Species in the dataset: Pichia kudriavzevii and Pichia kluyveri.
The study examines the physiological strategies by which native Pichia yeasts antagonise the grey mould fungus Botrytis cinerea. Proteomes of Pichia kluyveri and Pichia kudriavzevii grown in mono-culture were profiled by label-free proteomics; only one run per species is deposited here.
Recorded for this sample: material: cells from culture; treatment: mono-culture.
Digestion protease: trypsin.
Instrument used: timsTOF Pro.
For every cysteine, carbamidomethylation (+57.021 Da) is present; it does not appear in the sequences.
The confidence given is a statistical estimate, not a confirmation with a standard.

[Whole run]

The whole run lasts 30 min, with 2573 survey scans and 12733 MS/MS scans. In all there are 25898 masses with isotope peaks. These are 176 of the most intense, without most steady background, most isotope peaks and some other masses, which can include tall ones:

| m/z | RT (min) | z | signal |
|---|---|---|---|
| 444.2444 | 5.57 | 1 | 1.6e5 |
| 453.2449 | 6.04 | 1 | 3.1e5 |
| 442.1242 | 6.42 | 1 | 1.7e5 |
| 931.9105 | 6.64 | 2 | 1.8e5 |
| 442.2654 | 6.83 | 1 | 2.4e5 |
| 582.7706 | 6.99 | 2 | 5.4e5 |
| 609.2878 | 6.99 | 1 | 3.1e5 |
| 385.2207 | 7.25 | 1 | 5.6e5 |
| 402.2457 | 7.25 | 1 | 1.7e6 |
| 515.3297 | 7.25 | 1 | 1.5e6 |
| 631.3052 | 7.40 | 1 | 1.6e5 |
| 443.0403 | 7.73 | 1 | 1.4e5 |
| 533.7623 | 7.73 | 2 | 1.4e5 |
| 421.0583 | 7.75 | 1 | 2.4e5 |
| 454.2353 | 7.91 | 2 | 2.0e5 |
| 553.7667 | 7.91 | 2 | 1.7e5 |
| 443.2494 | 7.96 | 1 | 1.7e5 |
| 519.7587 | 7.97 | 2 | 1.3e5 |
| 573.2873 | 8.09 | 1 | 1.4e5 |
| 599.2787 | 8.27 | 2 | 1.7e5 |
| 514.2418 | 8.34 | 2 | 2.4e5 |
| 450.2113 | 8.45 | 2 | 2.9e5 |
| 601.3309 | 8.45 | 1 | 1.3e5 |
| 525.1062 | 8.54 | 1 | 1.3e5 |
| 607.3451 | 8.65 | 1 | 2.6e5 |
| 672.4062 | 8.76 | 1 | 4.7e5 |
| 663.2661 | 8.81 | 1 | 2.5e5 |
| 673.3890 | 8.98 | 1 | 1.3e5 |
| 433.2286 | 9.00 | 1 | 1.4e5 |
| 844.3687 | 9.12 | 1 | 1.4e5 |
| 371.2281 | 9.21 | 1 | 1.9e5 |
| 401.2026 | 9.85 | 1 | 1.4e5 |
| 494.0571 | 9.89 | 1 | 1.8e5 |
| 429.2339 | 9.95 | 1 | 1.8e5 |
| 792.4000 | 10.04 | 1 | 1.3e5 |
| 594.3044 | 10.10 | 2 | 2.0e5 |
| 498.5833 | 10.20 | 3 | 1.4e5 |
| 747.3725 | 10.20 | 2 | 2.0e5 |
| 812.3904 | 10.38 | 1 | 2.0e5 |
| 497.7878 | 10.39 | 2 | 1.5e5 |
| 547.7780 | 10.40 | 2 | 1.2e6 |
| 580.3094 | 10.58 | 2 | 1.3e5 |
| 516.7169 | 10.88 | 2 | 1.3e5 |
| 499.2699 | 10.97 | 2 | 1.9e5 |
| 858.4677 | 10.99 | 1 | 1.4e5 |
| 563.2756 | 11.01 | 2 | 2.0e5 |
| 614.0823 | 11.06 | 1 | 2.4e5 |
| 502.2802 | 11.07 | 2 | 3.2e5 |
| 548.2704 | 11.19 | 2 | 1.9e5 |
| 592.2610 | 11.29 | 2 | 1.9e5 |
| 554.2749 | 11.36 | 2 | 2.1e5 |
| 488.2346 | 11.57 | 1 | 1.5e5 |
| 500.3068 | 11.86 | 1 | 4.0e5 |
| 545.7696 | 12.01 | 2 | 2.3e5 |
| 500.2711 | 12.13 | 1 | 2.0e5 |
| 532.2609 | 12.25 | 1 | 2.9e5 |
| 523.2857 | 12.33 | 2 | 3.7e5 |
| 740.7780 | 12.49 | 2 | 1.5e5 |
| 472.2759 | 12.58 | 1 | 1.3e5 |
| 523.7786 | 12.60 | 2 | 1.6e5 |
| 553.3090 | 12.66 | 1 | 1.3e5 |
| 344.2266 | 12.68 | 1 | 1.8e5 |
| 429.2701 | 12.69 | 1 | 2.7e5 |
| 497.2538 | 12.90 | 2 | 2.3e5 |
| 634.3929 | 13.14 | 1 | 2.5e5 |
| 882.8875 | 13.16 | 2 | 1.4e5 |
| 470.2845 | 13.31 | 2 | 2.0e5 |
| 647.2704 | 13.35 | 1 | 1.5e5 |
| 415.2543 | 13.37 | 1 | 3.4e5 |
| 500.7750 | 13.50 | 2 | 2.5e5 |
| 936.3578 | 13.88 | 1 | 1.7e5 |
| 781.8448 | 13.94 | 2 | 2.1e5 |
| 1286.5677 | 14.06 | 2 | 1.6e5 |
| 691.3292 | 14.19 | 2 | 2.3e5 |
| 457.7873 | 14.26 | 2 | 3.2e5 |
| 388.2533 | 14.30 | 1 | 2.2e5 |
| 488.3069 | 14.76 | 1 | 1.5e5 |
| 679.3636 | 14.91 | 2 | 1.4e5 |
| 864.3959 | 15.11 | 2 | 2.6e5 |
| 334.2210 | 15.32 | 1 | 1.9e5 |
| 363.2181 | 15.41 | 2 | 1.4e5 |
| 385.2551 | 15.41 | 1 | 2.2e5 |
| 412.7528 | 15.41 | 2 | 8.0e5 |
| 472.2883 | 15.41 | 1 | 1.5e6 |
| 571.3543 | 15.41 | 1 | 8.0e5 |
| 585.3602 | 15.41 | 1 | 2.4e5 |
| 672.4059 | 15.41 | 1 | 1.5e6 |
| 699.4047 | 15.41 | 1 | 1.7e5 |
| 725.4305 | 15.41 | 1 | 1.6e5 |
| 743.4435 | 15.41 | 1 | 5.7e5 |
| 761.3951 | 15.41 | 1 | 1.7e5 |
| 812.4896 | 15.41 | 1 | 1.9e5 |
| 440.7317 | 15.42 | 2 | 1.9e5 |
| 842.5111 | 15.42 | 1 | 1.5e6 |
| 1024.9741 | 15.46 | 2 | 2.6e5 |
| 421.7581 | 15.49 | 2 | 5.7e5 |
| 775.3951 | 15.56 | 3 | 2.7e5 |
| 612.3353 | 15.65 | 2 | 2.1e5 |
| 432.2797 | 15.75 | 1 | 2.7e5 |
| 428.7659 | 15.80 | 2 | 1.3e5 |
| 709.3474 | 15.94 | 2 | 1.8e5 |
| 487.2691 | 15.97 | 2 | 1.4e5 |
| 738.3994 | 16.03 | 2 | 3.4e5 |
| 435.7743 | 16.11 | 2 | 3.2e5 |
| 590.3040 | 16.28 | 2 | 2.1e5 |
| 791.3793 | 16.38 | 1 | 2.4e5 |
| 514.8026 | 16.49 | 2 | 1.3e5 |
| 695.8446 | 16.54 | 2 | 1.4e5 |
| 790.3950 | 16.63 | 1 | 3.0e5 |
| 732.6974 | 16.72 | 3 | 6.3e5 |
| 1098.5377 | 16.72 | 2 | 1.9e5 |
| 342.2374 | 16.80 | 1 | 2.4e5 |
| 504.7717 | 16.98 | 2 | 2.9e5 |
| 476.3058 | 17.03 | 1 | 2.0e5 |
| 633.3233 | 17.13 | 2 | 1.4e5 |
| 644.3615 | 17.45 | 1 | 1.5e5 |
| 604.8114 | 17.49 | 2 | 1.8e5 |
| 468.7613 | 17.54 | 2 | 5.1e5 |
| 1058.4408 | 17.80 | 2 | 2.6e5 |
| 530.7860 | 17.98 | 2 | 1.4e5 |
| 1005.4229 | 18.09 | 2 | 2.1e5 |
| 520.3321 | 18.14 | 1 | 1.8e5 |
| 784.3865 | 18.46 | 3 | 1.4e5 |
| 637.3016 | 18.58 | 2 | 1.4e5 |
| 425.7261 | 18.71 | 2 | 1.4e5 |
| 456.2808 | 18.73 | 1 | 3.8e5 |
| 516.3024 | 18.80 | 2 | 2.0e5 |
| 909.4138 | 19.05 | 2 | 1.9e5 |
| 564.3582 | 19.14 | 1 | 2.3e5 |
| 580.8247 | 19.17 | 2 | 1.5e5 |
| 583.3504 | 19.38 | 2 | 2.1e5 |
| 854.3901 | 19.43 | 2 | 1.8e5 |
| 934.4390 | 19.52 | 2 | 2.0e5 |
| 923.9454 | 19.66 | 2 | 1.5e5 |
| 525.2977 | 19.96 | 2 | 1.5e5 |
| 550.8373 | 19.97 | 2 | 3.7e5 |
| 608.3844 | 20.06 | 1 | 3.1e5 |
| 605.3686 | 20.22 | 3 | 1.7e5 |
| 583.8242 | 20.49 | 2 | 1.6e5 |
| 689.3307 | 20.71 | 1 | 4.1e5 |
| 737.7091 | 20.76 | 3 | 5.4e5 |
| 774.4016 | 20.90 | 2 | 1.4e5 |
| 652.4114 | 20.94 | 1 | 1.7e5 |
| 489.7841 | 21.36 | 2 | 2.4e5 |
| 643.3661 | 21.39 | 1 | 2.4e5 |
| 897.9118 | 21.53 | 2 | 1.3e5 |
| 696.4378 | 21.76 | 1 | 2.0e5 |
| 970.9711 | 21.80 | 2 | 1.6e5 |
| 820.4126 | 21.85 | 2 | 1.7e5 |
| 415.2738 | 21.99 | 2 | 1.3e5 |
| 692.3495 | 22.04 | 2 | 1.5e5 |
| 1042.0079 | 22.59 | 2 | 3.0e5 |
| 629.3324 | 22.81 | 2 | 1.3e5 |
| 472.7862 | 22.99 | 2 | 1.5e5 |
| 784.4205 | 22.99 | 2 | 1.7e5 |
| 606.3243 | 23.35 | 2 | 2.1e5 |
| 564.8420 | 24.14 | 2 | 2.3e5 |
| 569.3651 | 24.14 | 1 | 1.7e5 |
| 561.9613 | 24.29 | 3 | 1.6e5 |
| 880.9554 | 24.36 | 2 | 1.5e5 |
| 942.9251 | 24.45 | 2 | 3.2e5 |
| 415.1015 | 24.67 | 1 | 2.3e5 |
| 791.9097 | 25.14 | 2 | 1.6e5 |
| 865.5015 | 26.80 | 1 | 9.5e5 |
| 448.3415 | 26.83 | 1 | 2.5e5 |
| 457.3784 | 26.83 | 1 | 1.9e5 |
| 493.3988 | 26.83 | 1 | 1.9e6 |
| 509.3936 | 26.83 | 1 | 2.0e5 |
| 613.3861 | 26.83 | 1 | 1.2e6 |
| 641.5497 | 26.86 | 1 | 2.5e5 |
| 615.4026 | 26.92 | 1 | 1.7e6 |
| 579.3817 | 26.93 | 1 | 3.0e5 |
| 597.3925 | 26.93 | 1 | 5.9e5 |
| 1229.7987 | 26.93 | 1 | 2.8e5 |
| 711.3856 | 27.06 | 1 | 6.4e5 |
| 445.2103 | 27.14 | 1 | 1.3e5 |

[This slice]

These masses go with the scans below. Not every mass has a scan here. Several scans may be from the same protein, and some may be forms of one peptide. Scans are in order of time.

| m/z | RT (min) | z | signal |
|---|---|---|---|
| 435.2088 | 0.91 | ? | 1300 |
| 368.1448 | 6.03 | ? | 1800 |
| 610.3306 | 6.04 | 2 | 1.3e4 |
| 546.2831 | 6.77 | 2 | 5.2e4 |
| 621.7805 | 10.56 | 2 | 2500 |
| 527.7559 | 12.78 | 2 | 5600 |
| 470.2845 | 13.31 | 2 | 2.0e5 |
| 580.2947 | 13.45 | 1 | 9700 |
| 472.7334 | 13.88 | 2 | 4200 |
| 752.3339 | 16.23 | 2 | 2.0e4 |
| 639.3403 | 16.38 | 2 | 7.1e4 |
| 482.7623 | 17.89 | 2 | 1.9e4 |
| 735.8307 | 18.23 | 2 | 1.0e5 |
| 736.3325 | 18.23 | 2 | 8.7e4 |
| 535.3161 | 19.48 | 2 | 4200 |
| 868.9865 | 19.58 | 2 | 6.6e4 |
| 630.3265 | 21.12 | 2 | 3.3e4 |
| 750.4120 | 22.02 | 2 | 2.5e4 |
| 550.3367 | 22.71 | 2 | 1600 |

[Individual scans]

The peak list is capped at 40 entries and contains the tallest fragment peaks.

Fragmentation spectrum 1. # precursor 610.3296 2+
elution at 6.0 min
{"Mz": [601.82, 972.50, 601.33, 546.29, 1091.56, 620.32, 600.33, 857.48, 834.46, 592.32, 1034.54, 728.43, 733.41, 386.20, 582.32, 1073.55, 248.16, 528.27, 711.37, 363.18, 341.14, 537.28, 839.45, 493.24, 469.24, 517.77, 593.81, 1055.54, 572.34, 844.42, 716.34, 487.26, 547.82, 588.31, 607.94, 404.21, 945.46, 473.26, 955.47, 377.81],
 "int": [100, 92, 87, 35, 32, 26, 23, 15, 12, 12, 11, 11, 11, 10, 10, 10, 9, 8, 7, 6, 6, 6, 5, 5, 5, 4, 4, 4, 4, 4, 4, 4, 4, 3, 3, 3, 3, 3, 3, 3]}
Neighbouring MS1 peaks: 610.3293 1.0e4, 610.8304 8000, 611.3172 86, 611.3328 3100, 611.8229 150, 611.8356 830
Assignments:
| m/z | ion |
|---|---|
| 248.16 | y2 |
| 363.18 | y3 |
| 620.32 | y5 |
| 733.41 | y6 |
| 834.46 | y7 |
| 1034.54 | y9 |
| 517.77 | y9²⁺ |
| 1091.56 | y10 |
| 546.29 | y10²⁺ |
| 386.20 | b4 |
| 487.26 | b5 |
| 600.33 | b6 |
| 728.43 | b7 |
| 857.48 | b8 |
| 972.50 | b9 |
| 1073.55 | b10 |
| 537.28 | b10²⁺ |
| 469.24 | b5-H2O |
| 582.32 | b6-H2O |
| 839.45 | b8-H2O |
| 955.47 | b9-NH3 |
| 1055.54 | b10-H2O |
| 528.27 | b10-H2O²⁺ |
| 572.34 | a6 |
| 601.33 | precursor-H2O²⁺ |
| 601.82 | precursor-NH3²⁺ |
Putative peptide: KGAETIKEDTK
Assignment confidence: 99%
Source protein: Uncharacterized protein (DAPK24_038230, A0AAV5R8X2)

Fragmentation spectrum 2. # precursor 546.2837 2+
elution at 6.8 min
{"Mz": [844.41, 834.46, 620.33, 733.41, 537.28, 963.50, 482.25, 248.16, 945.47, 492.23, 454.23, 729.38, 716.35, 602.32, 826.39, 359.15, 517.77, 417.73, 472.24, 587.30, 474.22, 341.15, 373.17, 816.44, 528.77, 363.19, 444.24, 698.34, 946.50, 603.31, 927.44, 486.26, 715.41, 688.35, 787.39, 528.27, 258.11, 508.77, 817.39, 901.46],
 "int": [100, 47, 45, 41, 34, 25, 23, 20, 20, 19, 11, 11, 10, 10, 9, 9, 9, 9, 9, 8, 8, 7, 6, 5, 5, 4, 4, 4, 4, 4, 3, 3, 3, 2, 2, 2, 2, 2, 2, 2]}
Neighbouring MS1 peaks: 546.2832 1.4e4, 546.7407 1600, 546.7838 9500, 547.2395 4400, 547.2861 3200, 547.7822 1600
Relative to scan 1, the neutral mass is about 128.09 Da lighter. Recurring here: that scan's y2, y3, y5, y6, y7 and y9²⁺. Moved by the same mass: scan 1's b4 to 258.11 (b3 here), b6 to 472.24 (b5 here), b8 to 729.38 (b7 here), b9 to 844.41 (b8 here).
Assignments:
| m/z | ion |
|---|---|
| 248.16 | y2 |
| 363.19 | y3 |
| 492.23 | y4 |
| 620.33 | y5 |
| 733.41 | y6 |
| 834.46 | y7 |
| 417.73 | y7²⁺ |
| 963.50 | y8 |
| 482.25 | y8²⁺ |
| 517.77 | y9²⁺ |
| 258.11 | b3 |
| 359.15 | b4 |
| 472.24 | b5 |
| 729.38 | b7 |
| 844.41 | b8 |
| 474.22 | y4-H2O |
| 602.32 | y5-H2O |
| 715.41 | y6-H2O |
| 816.44 | y7-H2O |
| 508.77 | y9-H2O²⁺ |
| 341.15 | b4-H2O |
| 454.23 | b5-H2O |
| 826.39 | b8-H2O |
| 927.44 | b9-H2O |
| 444.24 | a5 |
| 537.28 | precursor-H2O²⁺ |
| 373.17 | int KED |
Putative peptide: GAETIKEDTK
Assignment confidence: 99%
Source protein: Uncharacterized protein (DAPK24_038230, A0AAV5R8X2)

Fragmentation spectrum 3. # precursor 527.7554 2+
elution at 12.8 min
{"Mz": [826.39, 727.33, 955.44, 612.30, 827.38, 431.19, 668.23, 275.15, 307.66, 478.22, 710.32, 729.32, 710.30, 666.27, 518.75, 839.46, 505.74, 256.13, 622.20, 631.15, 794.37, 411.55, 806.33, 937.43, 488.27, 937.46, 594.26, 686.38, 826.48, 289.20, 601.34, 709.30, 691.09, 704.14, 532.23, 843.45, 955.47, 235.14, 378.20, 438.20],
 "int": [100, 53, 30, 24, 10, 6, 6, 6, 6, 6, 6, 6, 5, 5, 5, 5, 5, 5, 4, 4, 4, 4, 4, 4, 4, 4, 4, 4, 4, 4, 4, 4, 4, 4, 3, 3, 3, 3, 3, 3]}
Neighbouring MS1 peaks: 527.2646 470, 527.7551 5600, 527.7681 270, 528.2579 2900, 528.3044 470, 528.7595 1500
Assignments:
| m/z | ion |
|---|---|
| 378.20 | y4 |
| 612.30 | y6 |
| 727.33 | y7 |
| 826.39 | y8 |
| 955.44 | y9 |
| 478.22 | y9²⁺ |
| 710.30 | y7-NH3 |
| 937.43 | y9-H2O |
| 518.75 | precursor-H2O²⁺ |
Putative peptide: VEVDSFSGSK
Assignment confidence: 99%
Source protein: Ribosomal 60S subunit protein L24B (DAPK24_024280, A0AAV5R4R5)

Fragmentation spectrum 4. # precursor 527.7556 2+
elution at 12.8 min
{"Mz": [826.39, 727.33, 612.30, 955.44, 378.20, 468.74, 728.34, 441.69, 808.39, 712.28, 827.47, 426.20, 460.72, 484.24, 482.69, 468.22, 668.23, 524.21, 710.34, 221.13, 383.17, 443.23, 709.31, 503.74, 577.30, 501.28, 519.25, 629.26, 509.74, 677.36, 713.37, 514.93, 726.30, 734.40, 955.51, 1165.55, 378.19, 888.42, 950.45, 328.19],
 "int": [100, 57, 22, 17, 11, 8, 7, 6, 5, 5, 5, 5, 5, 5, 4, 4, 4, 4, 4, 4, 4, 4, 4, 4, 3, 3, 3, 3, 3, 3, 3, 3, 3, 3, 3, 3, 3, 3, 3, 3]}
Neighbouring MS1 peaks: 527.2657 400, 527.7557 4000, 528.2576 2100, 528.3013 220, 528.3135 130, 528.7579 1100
The same precursor as scan 3 and at about the same time. Recurring here: scan 3's y4, y6, y7, y8 and y9.
Assignments:
| m/z | ion |
|---|---|
| 378.20 | y4 |
| 612.30 | y6 |
| 727.33 | y7 |
| 826.39 | y8 |
| 955.44 | y9 |
| 328.19 | b3 |
| 709.31 | y7-H2O |
| 808.39 | y8-H2O |
| 519.25 | precursor-NH3²⁺ |
Putative peptide: VEVDSFSGSK
Assignment confidence: 99%
Source protein: Ribosomal 60S subunit protein L24B (DAPK24_024280, A0AAV5R4R5)

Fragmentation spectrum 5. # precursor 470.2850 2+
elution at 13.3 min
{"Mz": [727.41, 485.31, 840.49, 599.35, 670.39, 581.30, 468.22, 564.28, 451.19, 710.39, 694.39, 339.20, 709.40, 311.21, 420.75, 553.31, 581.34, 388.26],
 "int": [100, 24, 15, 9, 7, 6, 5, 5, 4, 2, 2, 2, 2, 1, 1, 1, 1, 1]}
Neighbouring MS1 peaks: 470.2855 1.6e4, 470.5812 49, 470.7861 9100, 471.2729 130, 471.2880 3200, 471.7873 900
Assignments:
| m/z | ion |
|---|---|
| 388.26 | y4 |
| 485.31 | y5 |
| 599.35 | y6 |
| 670.39 | y7 |
| 727.41 | y8 |
| 840.49 | y9 |
| 420.75 | y9²⁺ |
| 710.39 | y8-NH3 |
| 339.20 | int PGAI |
Putative peptide: VIGANPGAIK
Assignment confidence: 99%
Source protein: Thioredoxin (DAPK24_037290, A0AAV5R6G2)

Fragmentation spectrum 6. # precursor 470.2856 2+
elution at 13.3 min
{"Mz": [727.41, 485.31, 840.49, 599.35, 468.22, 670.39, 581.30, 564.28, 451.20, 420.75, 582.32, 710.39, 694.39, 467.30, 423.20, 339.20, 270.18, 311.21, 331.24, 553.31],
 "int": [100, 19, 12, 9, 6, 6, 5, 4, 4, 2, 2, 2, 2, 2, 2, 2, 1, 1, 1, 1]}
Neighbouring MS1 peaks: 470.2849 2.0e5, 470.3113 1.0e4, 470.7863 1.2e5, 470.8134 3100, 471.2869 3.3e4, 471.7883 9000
The same precursor as scan 5 and at about the same time. The peaks in common include scan 5's y5, y6, y7, y8, y9 and y9²⁺.
Assignments:
| m/z | ion |
|---|---|
| 331.24 | y3 |
| 485.31 | y5 |
| 599.35 | y6 |
| 670.39 | y7 |
| 727.41 | y8 |
| 840.49 | y9 |
| 420.75 | y9²⁺ |
| 270.18 | b3 |
| 710.39 | y8-NH3 |
| 339.20 | int PGAI |
Putative peptide: VIGANPGAIK
Assignment confidence: 99%
Source protein: Thioredoxin (DAPK24_037290, A0AAV5R6G2)

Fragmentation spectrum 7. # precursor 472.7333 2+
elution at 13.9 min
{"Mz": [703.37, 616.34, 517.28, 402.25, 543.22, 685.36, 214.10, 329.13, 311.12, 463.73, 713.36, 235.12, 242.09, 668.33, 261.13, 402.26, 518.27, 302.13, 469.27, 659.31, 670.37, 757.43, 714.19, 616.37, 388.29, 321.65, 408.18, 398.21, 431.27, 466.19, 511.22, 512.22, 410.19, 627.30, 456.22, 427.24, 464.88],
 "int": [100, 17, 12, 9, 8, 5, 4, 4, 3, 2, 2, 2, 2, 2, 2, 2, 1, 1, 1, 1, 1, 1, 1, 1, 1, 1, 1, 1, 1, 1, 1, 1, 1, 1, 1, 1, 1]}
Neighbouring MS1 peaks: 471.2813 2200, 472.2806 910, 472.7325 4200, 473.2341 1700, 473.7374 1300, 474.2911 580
Assignments: no ion series assigned
Putative peptide: not identified

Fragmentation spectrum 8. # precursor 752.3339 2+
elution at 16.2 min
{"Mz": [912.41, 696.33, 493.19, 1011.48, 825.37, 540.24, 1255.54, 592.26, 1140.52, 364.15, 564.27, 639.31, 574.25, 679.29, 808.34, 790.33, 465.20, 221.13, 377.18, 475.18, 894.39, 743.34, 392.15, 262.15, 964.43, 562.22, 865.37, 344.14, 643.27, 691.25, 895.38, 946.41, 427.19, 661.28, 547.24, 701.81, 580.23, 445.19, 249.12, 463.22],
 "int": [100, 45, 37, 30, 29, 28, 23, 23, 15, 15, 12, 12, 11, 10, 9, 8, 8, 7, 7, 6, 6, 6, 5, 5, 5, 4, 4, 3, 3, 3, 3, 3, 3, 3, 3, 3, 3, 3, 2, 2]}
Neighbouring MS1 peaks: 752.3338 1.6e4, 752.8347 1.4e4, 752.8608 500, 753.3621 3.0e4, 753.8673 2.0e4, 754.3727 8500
Assignments:
| m/z | ion |
|---|---|
| 262.15 | y2 |
| 377.18 | y3 |
| 540.24 | y4 |
| 639.31 | y5 |
| 696.33 | y6 |
| 825.37 | y7 |
| 912.41 | y8 |
| 1011.48 | y9 |
| 1140.52 | y10 |
| 1255.54 | y11 |
| 701.81 | y12²⁺ |
| 249.12 | b2 |
| 364.15 | b3 |
| 493.19 | b4 |
| 592.26 | b5 |
| 679.29 | b6 |
| 808.34 | b7 |
| 865.37 | b8 |
| 964.43 | b9 |
| 894.39 | y8-H2O |
| 895.38 | y8-NH3 |
| 475.18 | b4-H2O |
| 574.25 | b5-H2O |
| 661.28 | b6-H2O |
| 790.33 | b7-H2O |
| 946.41 | b9-H2O |
| 221.13 | a2 |
| 465.20 | a4 |
| 564.27 | a5 |
| 743.34 | precursor-H2O²⁺ |
| 344.14 | int DEV |
| 392.15 | int FDE |
| 445.19 | int EVSE |
Putative peptide: TFDEVSEGVYDSR
Assignment confidence: 99%
Source protein: 1,3-beta-glucanosyltransferase (DAPK24_041950, A0AAV5R8X0)

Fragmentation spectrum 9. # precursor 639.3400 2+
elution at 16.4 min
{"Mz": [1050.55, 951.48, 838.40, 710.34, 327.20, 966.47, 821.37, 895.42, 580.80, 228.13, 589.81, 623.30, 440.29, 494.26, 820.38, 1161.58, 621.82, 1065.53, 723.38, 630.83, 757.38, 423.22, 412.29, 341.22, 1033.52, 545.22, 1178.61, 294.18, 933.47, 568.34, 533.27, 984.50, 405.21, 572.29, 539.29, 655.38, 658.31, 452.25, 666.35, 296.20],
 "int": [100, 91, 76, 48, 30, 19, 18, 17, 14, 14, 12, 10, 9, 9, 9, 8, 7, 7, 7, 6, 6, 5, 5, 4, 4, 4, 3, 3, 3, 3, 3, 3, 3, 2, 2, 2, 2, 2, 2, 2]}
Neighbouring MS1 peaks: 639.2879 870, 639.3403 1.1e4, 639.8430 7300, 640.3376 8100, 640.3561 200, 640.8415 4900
Assignments:
| m/z | ion |
|---|---|
| 294.18 | y2 |
| 423.22 | y3 |
| 494.26 | y4 |
| 623.30 | y5 |
| 710.34 | y6 |
| 838.40 | y7 |
| 951.48 | y8 |
| 1050.55 | y9 |
| 1178.61 | y10 |
| 589.81 | y10²⁺ |
| 228.13 | b2 |
| 327.20 | b3 |
| 440.29 | b4 |
| 568.34 | b5 |
| 655.38 | b6 |
| 984.50 | b9 |
| 405.21 | y3-H2O |
| 820.38 | y7-H2O |
| 821.37 | y7-NH3 |
| 933.47 | y8-H2O |
| 1033.52 | y9-NH3 |
| 1161.58 | y10-NH3 |
| 580.80 | y10-H2O²⁺ |
| 412.29 | a4 |
| 630.83 | precursor-NH3²⁺ |
| 341.22 | int QVI |
Putative peptide: VQVIQSEAEFK
Assignment confidence: 99%
Source protein: Thioredoxin (DAPK24_037290, A0AAV5R6G2)

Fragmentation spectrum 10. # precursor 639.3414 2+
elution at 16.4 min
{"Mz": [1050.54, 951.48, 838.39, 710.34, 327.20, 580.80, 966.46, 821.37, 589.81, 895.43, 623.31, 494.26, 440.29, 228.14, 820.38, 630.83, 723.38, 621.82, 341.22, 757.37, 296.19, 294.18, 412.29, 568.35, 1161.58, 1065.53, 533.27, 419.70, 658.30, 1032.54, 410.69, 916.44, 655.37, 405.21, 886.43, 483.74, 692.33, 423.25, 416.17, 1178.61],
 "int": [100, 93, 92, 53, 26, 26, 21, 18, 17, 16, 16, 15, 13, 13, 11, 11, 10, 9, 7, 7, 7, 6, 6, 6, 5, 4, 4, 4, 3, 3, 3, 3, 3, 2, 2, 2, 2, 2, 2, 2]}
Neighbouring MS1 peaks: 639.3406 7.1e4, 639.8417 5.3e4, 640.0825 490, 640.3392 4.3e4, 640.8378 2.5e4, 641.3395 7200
The same precursor as scan 9 and at about the same time. Recurring here: that scan's y4, y5, y6, y7, y8, y9, y10 and y10²⁺.
Assignments:
| m/z | ion |
|---|---|
| 294.18 | y2 |
| 494.26 | y4 |
| 623.31 | y5 |
| 710.34 | y6 |
| 838.39 | y7 |
| 419.70 | y7²⁺ |
| 951.48 | y8 |
| 1050.54 | y9 |
| 1178.61 | y10 |
| 589.81 | y10²⁺ |
| 228.14 | b2 |
| 327.20 | b3 |
| 440.29 | b4 |
| 568.35 | b5 |
| 655.37 | b6 |
| 405.21 | y3-H2O |
| 692.33 | y6-H2O |
| 820.38 | y7-H2O |
| 821.37 | y7-NH3 |
| 410.69 | y7-H2O²⁺ |
| 1032.54 | y9-H2O |
| 1161.58 | y10-NH3 |
| 580.80 | y10-H2O²⁺ |
| 412.29 | a4 |
| 630.83 | precursor-NH3²⁺ |
| 341.22 | int QVI |
Putative peptide: VQVIQSEAEFK
Assignment confidence: 99%
Source protein: Thioredoxin (DAPK24_037290, A0AAV5R6G2)

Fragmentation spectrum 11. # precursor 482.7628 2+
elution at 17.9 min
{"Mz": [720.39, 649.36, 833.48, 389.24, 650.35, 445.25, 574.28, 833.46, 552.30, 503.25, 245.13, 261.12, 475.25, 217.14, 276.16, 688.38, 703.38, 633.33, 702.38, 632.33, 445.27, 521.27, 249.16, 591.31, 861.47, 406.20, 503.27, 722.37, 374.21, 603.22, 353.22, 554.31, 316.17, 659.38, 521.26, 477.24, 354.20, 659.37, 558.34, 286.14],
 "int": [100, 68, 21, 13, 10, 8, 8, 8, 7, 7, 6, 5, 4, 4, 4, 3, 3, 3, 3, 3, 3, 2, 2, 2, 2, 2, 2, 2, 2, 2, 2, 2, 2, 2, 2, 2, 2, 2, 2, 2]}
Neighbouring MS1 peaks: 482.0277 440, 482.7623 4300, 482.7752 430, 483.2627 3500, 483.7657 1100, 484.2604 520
Assignments:
| m/z | ion |
|---|---|
| 276.16 | y2 |
| 389.24 | y3 |
| 552.30 | y4 |
| 649.36 | y5 |
| 720.39 | y6 |
| 833.48 | y7 |
| 245.13 | b2 |
| 316.17 | b3 |
| 632.33 | y5-NH3 |
| 702.38 | y6-H2O |
| 217.14 | a2 |
| 261.12 | int PY |
| 374.21 | int PYL |
| 406.20 | int YLE |
| 445.25 | int IAPY |
Putative peptide: MIAPYLEK
Assignment confidence: 99%
Source protein: Thioredoxin domain-containing protein (DAPK24_021030, A0AAV5R1V7)

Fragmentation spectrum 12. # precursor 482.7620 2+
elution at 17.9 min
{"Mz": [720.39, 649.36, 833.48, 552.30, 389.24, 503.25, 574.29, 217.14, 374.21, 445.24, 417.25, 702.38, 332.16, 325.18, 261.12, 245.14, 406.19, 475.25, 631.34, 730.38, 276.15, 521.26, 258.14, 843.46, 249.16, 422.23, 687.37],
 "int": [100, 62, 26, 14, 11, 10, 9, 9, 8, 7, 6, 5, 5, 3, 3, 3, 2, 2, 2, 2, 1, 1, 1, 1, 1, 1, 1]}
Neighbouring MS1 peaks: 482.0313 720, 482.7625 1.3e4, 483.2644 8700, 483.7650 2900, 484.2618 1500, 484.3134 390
The same precursor as scan 11 and at about the same time. Shared peaks include scan 11's b2, y2, y3, y4, y5, y6 and y7.
Assignments:
| m/z | ion |
|---|---|
| 276.15 | y2 |
| 389.24 | y3 |
| 552.30 | y4 |
| 649.36 | y5 |
| 325.18 | y5²⁺ |
| 720.39 | y6 |
| 833.48 | y7 |
| 417.25 | y7²⁺ |
| 245.14 | b2 |
| 258.14 | y2-H2O |
| 631.34 | y5-H2O |
| 702.38 | y6-H2O |
| 217.14 | a2 |
| 261.12 | int PY |
| 374.21 | int PYL |
| 406.19 | int YLE |
| 445.24 | int IAPY |
| 503.25 | int PYLE |
Putative peptide: MIAPYLEK
Assignment confidence: 99%
Source protein: Thioredoxin domain-containing protein (DAPK24_021030, A0AAV5R1V7)

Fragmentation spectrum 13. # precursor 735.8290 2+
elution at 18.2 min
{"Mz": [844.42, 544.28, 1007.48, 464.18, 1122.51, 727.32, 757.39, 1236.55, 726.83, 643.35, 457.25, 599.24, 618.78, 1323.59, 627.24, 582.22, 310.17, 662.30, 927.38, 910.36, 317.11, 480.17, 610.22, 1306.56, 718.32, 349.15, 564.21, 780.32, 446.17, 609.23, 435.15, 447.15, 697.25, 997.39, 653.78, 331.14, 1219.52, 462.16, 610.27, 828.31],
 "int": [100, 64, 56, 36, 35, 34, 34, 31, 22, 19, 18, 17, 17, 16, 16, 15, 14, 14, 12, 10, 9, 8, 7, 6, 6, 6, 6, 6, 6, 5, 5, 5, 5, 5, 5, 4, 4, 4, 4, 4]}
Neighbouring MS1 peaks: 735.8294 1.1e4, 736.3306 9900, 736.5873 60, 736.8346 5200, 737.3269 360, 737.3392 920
Assignments:
| m/z | ion |
|---|---|
| 310.17 | y2 |
| 457.25 | y3 |
| 544.28 | y4 |
| 643.35 | y5 |
| 757.39 | y6 |
| 844.42 | y7 |
| 1007.48 | y8 |
| 1122.51 | y9 |
| 1236.55 | y10 |
| 618.78 | y10²⁺ |
| 1323.59 | y11 |
| 662.30 | y11²⁺ |
| 349.15 | b3 |
| 464.18 | b4 |
| 627.24 | b5 |
| 828.31 | b7 |
| 927.38 | b8 |
| 1219.52 | y10-NH3 |
| 610.27 | y10-NH3²⁺ |
| 1306.56 | y11-NH3 |
| 653.78 | y11-NH3²⁺ |
| 331.14 | b3-H2O |
| 446.17 | b4-H2O |
| 447.15 | b4-NH3 |
| 609.23 | b5-H2O |
| 610.22 | b5-NH3 |
| 697.25 | b6-NH3 |
| 910.36 | b8-NH3 |
| 997.39 | b9-NH3 |
| 599.24 | a5 |
| 726.83 | precursor-H2O²⁺ |
| 727.32 | precursor-NH3²⁺ |
| 317.11 | int SND |
| 480.17 | int SNDY |
Putative peptide: FSNDYSNVSFYK
Assignment confidence: 99%
Source protein: Thioredoxin (DAPK24_037290, A0AAV5R6G2)

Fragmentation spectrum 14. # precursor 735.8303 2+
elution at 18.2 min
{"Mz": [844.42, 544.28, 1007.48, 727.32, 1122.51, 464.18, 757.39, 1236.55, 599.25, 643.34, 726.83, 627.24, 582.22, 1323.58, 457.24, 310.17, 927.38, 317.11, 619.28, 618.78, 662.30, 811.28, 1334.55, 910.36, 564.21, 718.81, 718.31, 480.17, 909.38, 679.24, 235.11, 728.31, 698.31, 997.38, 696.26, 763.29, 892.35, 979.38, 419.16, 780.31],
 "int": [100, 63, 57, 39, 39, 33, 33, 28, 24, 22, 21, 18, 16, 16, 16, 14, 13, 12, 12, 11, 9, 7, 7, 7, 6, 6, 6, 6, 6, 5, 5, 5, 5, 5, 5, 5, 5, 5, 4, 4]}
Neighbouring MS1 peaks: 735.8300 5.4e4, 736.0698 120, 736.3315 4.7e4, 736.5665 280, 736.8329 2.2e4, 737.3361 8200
The same precursor as scan 13 and at about the same time. The peaks in common include scan 13's y6, y7, y8, y9, y10, y10²⁺, y11 and y11²⁺.
Assignments:
| m/z | ion |
|---|---|
| 310.17 | y2 |
| 457.24 | y3 |
| 544.28 | y4 |
| 643.34 | y5 |
| 757.39 | y6 |
| 844.42 | y7 |
| 1007.48 | y8 |
| 1122.51 | y9 |
| 1236.55 | y10 |
| 618.78 | y10²⁺ |
| 1323.58 | y11 |
| 662.30 | y11²⁺ |
| 235.11 | b2 |
| 464.18 | b4 |
| 627.24 | b5 |
| 927.38 | b8 |
| 696.26 | b6-H2O |
| 811.28 | b7-NH3 |
| 909.38 | b8-H2O |
| 910.36 | b8-NH3 |
| 997.38 | b9-NH3 |
| 599.25 | a5 |
| 726.83 | precursor-H2O²⁺ |
| 727.32 | precursor-NH3²⁺ |
| 317.11 | int SND |
| 480.17 | int SNDY |
| 619.28 | y10²⁺ M+1 |
Putative peptide: FSNDYSNVSFYK
Assignment confidence: 99%
Source protein: Thioredoxin (DAPK24_037290, A0AAV5R6G2)

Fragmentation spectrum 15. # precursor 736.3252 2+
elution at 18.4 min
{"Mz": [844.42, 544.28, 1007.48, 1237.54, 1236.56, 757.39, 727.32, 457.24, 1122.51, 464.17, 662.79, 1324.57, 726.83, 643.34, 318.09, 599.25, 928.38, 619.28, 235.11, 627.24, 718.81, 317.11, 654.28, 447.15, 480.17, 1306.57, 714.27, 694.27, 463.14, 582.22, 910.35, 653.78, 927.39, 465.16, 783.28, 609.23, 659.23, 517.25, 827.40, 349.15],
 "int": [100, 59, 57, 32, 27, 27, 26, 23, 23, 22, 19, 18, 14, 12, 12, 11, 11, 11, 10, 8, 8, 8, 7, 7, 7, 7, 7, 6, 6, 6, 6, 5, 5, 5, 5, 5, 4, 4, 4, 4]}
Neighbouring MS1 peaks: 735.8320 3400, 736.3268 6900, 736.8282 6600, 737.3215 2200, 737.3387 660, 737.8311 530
Assignments:
| m/z | ion |
|---|---|
| 457.24 | y3 |
| 544.28 | y4 |
| 643.34 | y5 |
| 757.39 | y6 |
| 844.42 | y7 |
| 1007.48 | y8 |
| 1122.51 | y9 |
| 1236.56 | y10 |
| 235.11 | b2 |
| 349.15 | b3 |
| 464.17 | b4 |
| 627.24 | b5 |
| 714.27 | b6 |
| 927.39 | b8 |
| 1306.57 | y11-NH3 |
| 653.78 | y11-NH3²⁺ |
| 609.23 | b5-H2O |
| 910.35 | b8-NH3 |
| 599.25 | a5 |
| 726.83 | precursor-H2O²⁺ |
| 727.32 | precursor-NH3²⁺ |
| 317.11 | int SND |
| 480.17 | int SNDY |
| 654.28 | y11-NH3²⁺ M+1 |
Putative peptide: FSNDYSNVSFYK via the M+1 peak
Assignment confidence: 75%
Lower-ranked matches: FSN[Deamidated]DYSNVSFYK, probability 15%
The extra dalton could be deamidation or an isotope peak.
Source protein: Thioredoxin (DAPK24_037290, A0AAV5R6G2)

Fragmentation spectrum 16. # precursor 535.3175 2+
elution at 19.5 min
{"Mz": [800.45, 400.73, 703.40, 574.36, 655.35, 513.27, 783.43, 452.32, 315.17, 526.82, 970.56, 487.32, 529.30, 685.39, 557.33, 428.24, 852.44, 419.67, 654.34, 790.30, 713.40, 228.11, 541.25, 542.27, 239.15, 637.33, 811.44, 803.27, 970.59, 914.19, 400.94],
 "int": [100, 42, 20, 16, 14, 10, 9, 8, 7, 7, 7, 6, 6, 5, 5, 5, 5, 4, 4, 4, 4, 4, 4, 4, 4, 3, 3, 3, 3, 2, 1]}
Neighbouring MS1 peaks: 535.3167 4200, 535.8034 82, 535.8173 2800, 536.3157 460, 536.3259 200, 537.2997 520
Assignments:
| m/z | ion |
|---|---|
| 574.36 | y5 |
| 703.40 | y6 |
| 800.45 | y7 |
| 400.73 | y7²⁺ |
| 970.56 | y9 |
| 557.33 | y5-NH3 |
| 685.39 | y6-H2O |
| 783.43 | y7-NH3 |
| 315.17 | int SNL |
Putative peptide: VGIPESNLLK
Assignment confidence: 98%
Source protein: Saccharopine dehydrogenase [NAD(+), L-lysine-forming] (C5L36_0C04460, A0A1Z8JU01)

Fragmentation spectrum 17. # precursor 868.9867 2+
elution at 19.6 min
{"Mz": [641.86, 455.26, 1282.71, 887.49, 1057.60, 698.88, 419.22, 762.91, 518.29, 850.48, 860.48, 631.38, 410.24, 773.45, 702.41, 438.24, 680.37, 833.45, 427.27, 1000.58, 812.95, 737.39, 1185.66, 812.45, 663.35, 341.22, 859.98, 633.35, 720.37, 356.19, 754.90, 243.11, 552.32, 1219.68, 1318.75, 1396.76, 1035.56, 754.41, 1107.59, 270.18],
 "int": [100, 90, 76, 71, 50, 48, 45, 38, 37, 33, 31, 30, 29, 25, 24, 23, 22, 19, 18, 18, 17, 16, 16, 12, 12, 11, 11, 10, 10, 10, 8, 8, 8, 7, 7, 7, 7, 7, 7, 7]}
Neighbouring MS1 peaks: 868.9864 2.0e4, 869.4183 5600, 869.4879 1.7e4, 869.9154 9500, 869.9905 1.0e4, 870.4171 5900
Assignments:
| m/z | ion |
|---|---|
| 419.22 | y4 |
| 518.29 | y5 |
| 631.38 | y6 |
| 702.41 | y7 |
| 773.45 | y8 |
| 887.49 | y9 |
| 1000.58 | y10 |
| 1057.60 | y11 |
| 1185.66 | y12 |
| 1282.71 | y13 |
| 641.86 | y13²⁺ |
| 1396.76 | y14 |
| 698.88 | y14²⁺ |
| 762.91 | y16²⁺ |
| 812.45 | y17²⁺ |
| 270.18 | b3 |
| 341.22 | b4 |
| 455.26 | b5 |
| 552.32 | b6 |
| 680.37 | b7 |
| 737.39 | b8 |
| 850.48 | b9 |
| 1035.56 | b11 |
| 1219.68 | b13 |
| 1318.75 | b14 |
| 633.35 | y13-NH3²⁺ |
| 438.24 | b5-NH3 |
| 663.35 | b7-NH3 |
| 720.37 | b8-NH3 |
| 833.45 | b9-NH3 |
| 427.27 | a5 |
| 859.98 | precursor-H2O²⁺ |
| 860.48 | precursor-NH3²⁺ |
| 243.11 | int GAN |
| 356.19 | int GINA |
| 812.95 | y17²⁺ M+1 |
Putative peptide: IVGANPQGINAALVNASK
Assignment confidence: 99%
Source protein: Thioredoxin domain-containing protein (DAPK24_021030, A0AAV5R1V7)

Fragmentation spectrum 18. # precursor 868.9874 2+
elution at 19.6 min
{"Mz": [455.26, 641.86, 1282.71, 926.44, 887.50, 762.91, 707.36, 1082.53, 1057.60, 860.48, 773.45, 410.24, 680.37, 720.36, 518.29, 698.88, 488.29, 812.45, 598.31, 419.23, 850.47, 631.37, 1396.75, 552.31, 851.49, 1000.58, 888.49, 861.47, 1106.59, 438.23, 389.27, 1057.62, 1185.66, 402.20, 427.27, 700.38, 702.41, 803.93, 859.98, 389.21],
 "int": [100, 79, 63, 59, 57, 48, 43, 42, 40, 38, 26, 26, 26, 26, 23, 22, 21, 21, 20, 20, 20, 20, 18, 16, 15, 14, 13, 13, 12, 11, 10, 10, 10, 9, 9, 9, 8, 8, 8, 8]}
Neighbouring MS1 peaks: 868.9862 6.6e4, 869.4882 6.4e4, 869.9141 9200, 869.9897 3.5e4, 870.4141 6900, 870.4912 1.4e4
The same precursor as scan 17 and at about the same time. Shared peaks include scan 17's y10, y11, y12, y13, y13²⁺, y14, y14²⁺ and y16²⁺.
Assignments:
| m/z | ion |
|---|---|
| 419.23 | y4 |
| 518.29 | y5 |
| 631.37 | y6 |
| 702.41 | y7 |
| 773.45 | y8 |
| 887.50 | y9 |
| 1000.58 | y10 |
| 1057.60 | y11 |
| 1185.66 | y12 |
| 1282.71 | y13 |
| 641.86 | y13²⁺ |
| 1396.75 | y14 |
| 698.88 | y14²⁺ |
| 762.91 | y16²⁺ |
| 455.26 | b5 |
| 552.31 | b6 |
| 680.37 | b7 |
| 850.47 | b9 |
| 1106.59 | b12 |
| 402.20 | y4-NH3 |
| 803.93 | y17-NH3²⁺ |
| 438.23 | b5-NH3 |
| 720.36 | b8-NH3 |
| 427.27 | a5 |
| 859.98 | precursor-H2O²⁺ |
| 860.48 | precursor-NH3²⁺ |
Putative peptide: IVGANPQGINAALVNASK
Assignment confidence: 99%
Source protein: Thioredoxin domain-containing protein (DAPK24_021030, A0AAV5R1V7)

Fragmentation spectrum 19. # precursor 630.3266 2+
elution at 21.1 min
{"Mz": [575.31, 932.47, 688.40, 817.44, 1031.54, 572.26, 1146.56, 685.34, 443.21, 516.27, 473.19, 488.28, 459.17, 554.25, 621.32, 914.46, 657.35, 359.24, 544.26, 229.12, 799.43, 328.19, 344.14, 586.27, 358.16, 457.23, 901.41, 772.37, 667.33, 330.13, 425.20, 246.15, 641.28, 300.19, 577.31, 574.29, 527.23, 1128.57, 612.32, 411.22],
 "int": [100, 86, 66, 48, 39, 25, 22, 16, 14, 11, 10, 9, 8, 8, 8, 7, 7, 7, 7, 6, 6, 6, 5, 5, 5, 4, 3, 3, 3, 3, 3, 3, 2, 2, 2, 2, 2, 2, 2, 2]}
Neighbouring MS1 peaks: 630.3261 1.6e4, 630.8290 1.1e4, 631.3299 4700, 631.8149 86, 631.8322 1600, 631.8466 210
Assignments:
| m/z | ion |
|---|---|
| 246.15 | y2 |
| 359.24 | y3 |
| 488.28 | y4 |
| 575.31 | y5 |
| 688.40 | y6 |
| 817.44 | y7 |
| 932.47 | y8 |
| 1031.54 | y9 |
| 516.27 | y9²⁺ |
| 1146.56 | y10 |
| 229.12 | b2 |
| 328.19 | b3 |
| 443.21 | b4 |
| 572.26 | b5 |
| 685.34 | b6 |
| 772.37 | b7 |
| 901.41 | b8 |
| 799.43 | y7-H2O |
| 914.46 | y8-H2O |
| 425.20 | b4-H2O |
| 554.25 | b5-H2O |
| 667.33 | b6-H2O |
| 300.19 | a3 |
| 544.26 | a5 |
| 657.35 | a6 |
| 621.32 | precursor-H2O²⁺ |
| 330.13 | int DVD |
| 344.14 | int VDE |
| 358.16 | int DEI |
| 457.23 | int VDEI |
| 459.17 | int DVDE |
Putative peptide: LDVDEISEIAR
Assignment confidence: 99%
Source protein: Thioredoxin domain-containing protein (DAPK24_021030, A0AAV5R1V7)

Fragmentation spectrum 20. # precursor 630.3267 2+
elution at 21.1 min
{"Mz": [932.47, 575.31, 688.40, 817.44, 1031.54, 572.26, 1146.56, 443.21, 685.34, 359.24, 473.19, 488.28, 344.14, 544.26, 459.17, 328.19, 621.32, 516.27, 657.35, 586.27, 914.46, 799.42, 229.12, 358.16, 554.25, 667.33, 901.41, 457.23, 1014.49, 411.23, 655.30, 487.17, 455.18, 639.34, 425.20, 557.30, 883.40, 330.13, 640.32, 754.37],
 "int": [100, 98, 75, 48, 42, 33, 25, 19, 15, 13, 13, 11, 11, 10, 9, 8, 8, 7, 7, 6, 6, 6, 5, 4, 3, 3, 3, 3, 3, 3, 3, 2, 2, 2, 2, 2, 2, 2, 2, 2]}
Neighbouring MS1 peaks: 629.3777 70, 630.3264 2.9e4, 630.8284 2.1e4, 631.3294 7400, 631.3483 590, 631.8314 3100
Same precursor as scan 19 and at about the same time. The peaks in common include that scan's y4, y5, y6, y7, y8, y9, y9²⁺ and y10.
Assignments:
| m/z | ion |
|---|---|
| 359.24 | y3 |
| 488.28 | y4 |
| 575.31 | y5 |
| 688.40 | y6 |
| 817.44 | y7 |
| 932.47 | y8 |
| 1031.54 | y9 |
| 516.27 | y9²⁺ |
| 1146.56 | y10 |
| 229.12 | b2 |
| 328.19 | b3 |
| 443.21 | b4 |
| 572.26 | b5 |
| 685.34 | b6 |
| 901.41 | b8 |
| 1014.49 | b9 |
| 557.30 | y5-H2O |
| 799.42 | y7-H2O |
| 914.46 | y8-H2O |
| 425.20 | b4-H2O |
| 554.25 | b5-H2O |
| 667.33 | b6-H2O |
| 754.37 | b7-H2O |
| 883.40 | b8-H2O |
| 544.26 | a5 |
| 657.35 | a6 |
| 621.32 | precursor-H2O²⁺ |
| 330.13 | int DVD |
| 344.14 | int VDE |
| 358.16 | int DEI |
| 457.23 | int VDEI |
| 459.17 | int DVDE |
Putative peptide: LDVDEISEIAR
Assignment confidence: 99%
Source protein: Thioredoxin domain-containing protein (DAPK24_021030, A0AAV5R1V7)

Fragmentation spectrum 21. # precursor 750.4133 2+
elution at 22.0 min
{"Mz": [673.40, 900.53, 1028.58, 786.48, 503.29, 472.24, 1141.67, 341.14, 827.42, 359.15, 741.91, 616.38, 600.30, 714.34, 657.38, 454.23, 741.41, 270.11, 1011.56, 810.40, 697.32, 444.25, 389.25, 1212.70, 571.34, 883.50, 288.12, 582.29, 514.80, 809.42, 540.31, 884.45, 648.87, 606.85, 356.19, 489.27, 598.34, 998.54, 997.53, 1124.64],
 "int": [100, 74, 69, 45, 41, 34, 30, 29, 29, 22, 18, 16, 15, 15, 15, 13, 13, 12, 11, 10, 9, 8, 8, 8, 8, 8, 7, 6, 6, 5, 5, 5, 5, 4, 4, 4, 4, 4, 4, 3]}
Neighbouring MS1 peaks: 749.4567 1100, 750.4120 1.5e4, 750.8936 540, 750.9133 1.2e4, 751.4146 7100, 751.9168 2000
Assignments:
| m/z | ion |
|---|---|
| 389.25 | y3 |
| 503.29 | y4 |
| 616.38 | y5 |
| 673.40 | y6 |
| 786.48 | y7 |
| 900.53 | y8 |
| 1028.58 | y9 |
| 514.80 | y9²⁺ |
| 1141.67 | y10 |
| 571.34 | y10²⁺ |
| 1212.70 | y11 |
| 606.85 | y11²⁺ |
| 657.38 | y12²⁺ |
| 288.12 | b3 |
| 359.15 | b4 |
| 472.24 | b5 |
| 600.30 | b6 |
| 714.34 | b7 |
| 827.42 | b8 |
| 884.45 | b9 |
| 997.53 | b10 |
| 883.50 | y8-NH3 |
| 1011.56 | y9-NH3 |
| 1124.64 | y10-NH3 |
| 598.34 | y11-NH3²⁺ |
| 648.87 | y12-NH3²⁺ |
| 270.11 | b3-H2O |
| 341.14 | b4-H2O |
| 454.23 | b5-H2O |
| 582.29 | b6-H2O |
| 697.32 | b7-NH3 |
| 809.42 | b8-H2O |
| 810.40 | b8-NH3 |
| 444.25 | a5 |
| 741.41 | precursor-H2O²⁺ |
| 741.91 | precursor-H2O²⁺ M+1 |
| 998.54 | b10 M+1 |
Putative peptide: DATALQNLGINTIR
Assignment confidence: 99%
Source protein: 1,3-beta-glucanosyltransferase (DAPK24_041950, A0AAV5R8X0)

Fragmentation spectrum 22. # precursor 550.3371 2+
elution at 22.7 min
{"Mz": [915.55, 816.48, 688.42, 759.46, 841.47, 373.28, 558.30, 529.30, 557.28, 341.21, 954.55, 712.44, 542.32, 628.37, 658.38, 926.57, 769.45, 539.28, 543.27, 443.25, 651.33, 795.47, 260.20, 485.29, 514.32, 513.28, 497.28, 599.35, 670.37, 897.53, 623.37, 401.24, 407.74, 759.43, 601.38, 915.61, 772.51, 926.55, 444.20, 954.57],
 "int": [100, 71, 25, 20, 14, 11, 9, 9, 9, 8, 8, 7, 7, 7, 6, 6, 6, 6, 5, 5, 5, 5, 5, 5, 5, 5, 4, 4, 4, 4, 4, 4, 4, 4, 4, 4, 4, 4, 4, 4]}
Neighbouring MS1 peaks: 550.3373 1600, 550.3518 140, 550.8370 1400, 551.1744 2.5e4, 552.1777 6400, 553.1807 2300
Assignments:
| m/z | ion |
|---|---|
| 260.20 | y2 |
| 373.28 | y3 |
| 601.38 | y5 |
| 688.42 | y6 |
| 759.46 | y7 |
| 816.48 | y8 |
| 915.55 | y9 |
| 341.21 | b4 |
| 897.53 | y9-H2O |
Putative peptide: AIVGASLDLIK
Assignment confidence: 99%
Source protein: Ribosomal 60S subunit protein L24B (DAPK24_024280, A0AAV5R4R5)

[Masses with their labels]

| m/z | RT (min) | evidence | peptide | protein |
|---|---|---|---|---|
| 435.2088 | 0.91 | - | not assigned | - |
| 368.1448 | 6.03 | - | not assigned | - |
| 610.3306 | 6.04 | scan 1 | KGAETIKEDTK | Uncharacterized protein (A0AAV5R8X2) |
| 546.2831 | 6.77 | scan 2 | GAETIKEDTK | Uncharacterized protein (A0AAV5R8X2) |
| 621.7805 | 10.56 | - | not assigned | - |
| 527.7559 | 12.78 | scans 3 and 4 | VEVDSFSGSK | Ribosomal 60S subunit protein L24B (A0AAV5R4R5) |
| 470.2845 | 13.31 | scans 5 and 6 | VIGANPGAIK | Thioredoxin (A0AAV5R6G2) |
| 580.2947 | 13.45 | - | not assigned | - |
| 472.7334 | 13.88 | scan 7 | not assigned | - |
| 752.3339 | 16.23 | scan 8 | TFDEVSEGVYDSR | 1,3-beta-glucanosyltransferase (A0AAV5R8X0) |
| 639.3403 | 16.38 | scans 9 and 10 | VQVIQSEAEFK | Thioredoxin (A0AAV5R6G2) |
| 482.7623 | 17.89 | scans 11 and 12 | MIAPYLEK | Thioredoxin domain-containing protein (A0AAV5R1V7) |
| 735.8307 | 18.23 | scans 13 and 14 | FSNDYSNVSFYK | Thioredoxin (A0AAV5R6G2) |
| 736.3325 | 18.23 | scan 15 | FSNDYSNVSFYK via the M+1 peak (uncertain) | Thioredoxin (A0AAV5R6G2) |
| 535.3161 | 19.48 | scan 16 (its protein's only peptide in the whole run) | VGIPESNLLK | Saccharopine dehydrogenase [NAD(+), L-lysine-forming] (A0A1Z8JU01) (rests on one peptide) |
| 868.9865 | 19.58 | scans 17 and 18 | IVGANPQGINAALVNASK | Thioredoxin domain-containing protein (A0AAV5R1V7) |
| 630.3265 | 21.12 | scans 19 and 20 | LDVDEISEIAR | Thioredoxin domain-containing protein (A0AAV5R1V7) |
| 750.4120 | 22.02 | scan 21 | DATALQNLGINTIR | 1,3-beta-glucanosyltransferase (A0AAV5R8X0) |
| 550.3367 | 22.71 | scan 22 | AIVGASLDLIK | Ribosomal 60S subunit protein L24B (A0AAV5R4R5) |

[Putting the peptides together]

- Scans 1 and 2: 2 peptides of Uncharacterized protein (DAPK24_038230, A0AAV5R8X2). These scans cover residues 45-55 of its 83 residues.
- Scans 3, 4 and 22: 2 peptides of Ribosomal 60S subunit protein L24B (DAPK24_024280, A0AAV5R4R5). These scans cover residues 3-12 and 81-91 of its 154 residues.
- Scans 5, 6, 9, 10, 13, 14 and 15: 3 peptides of Thioredoxin (DAPK24_037290, A0AAV5R6G2). These scans cover residues 42-52, 83-94 and 127-136 of its 143 residues.
- Scans 8 and 21: 2 peptides of 1,3-beta-glucanosyltransferase (DAPK24_041950, A0AAV5R8X0). These scans cover residues 80-93 and 292-304 of its 525 residues.
- Scans 11, 12, 17, 18, 19 and 20: 3 peptides of Thioredoxin domain-containing protein (DAPK24_021030, A0AAV5R1V7). These scans cover residues 61-68, 81-91 and 113-130 of its 130 residues.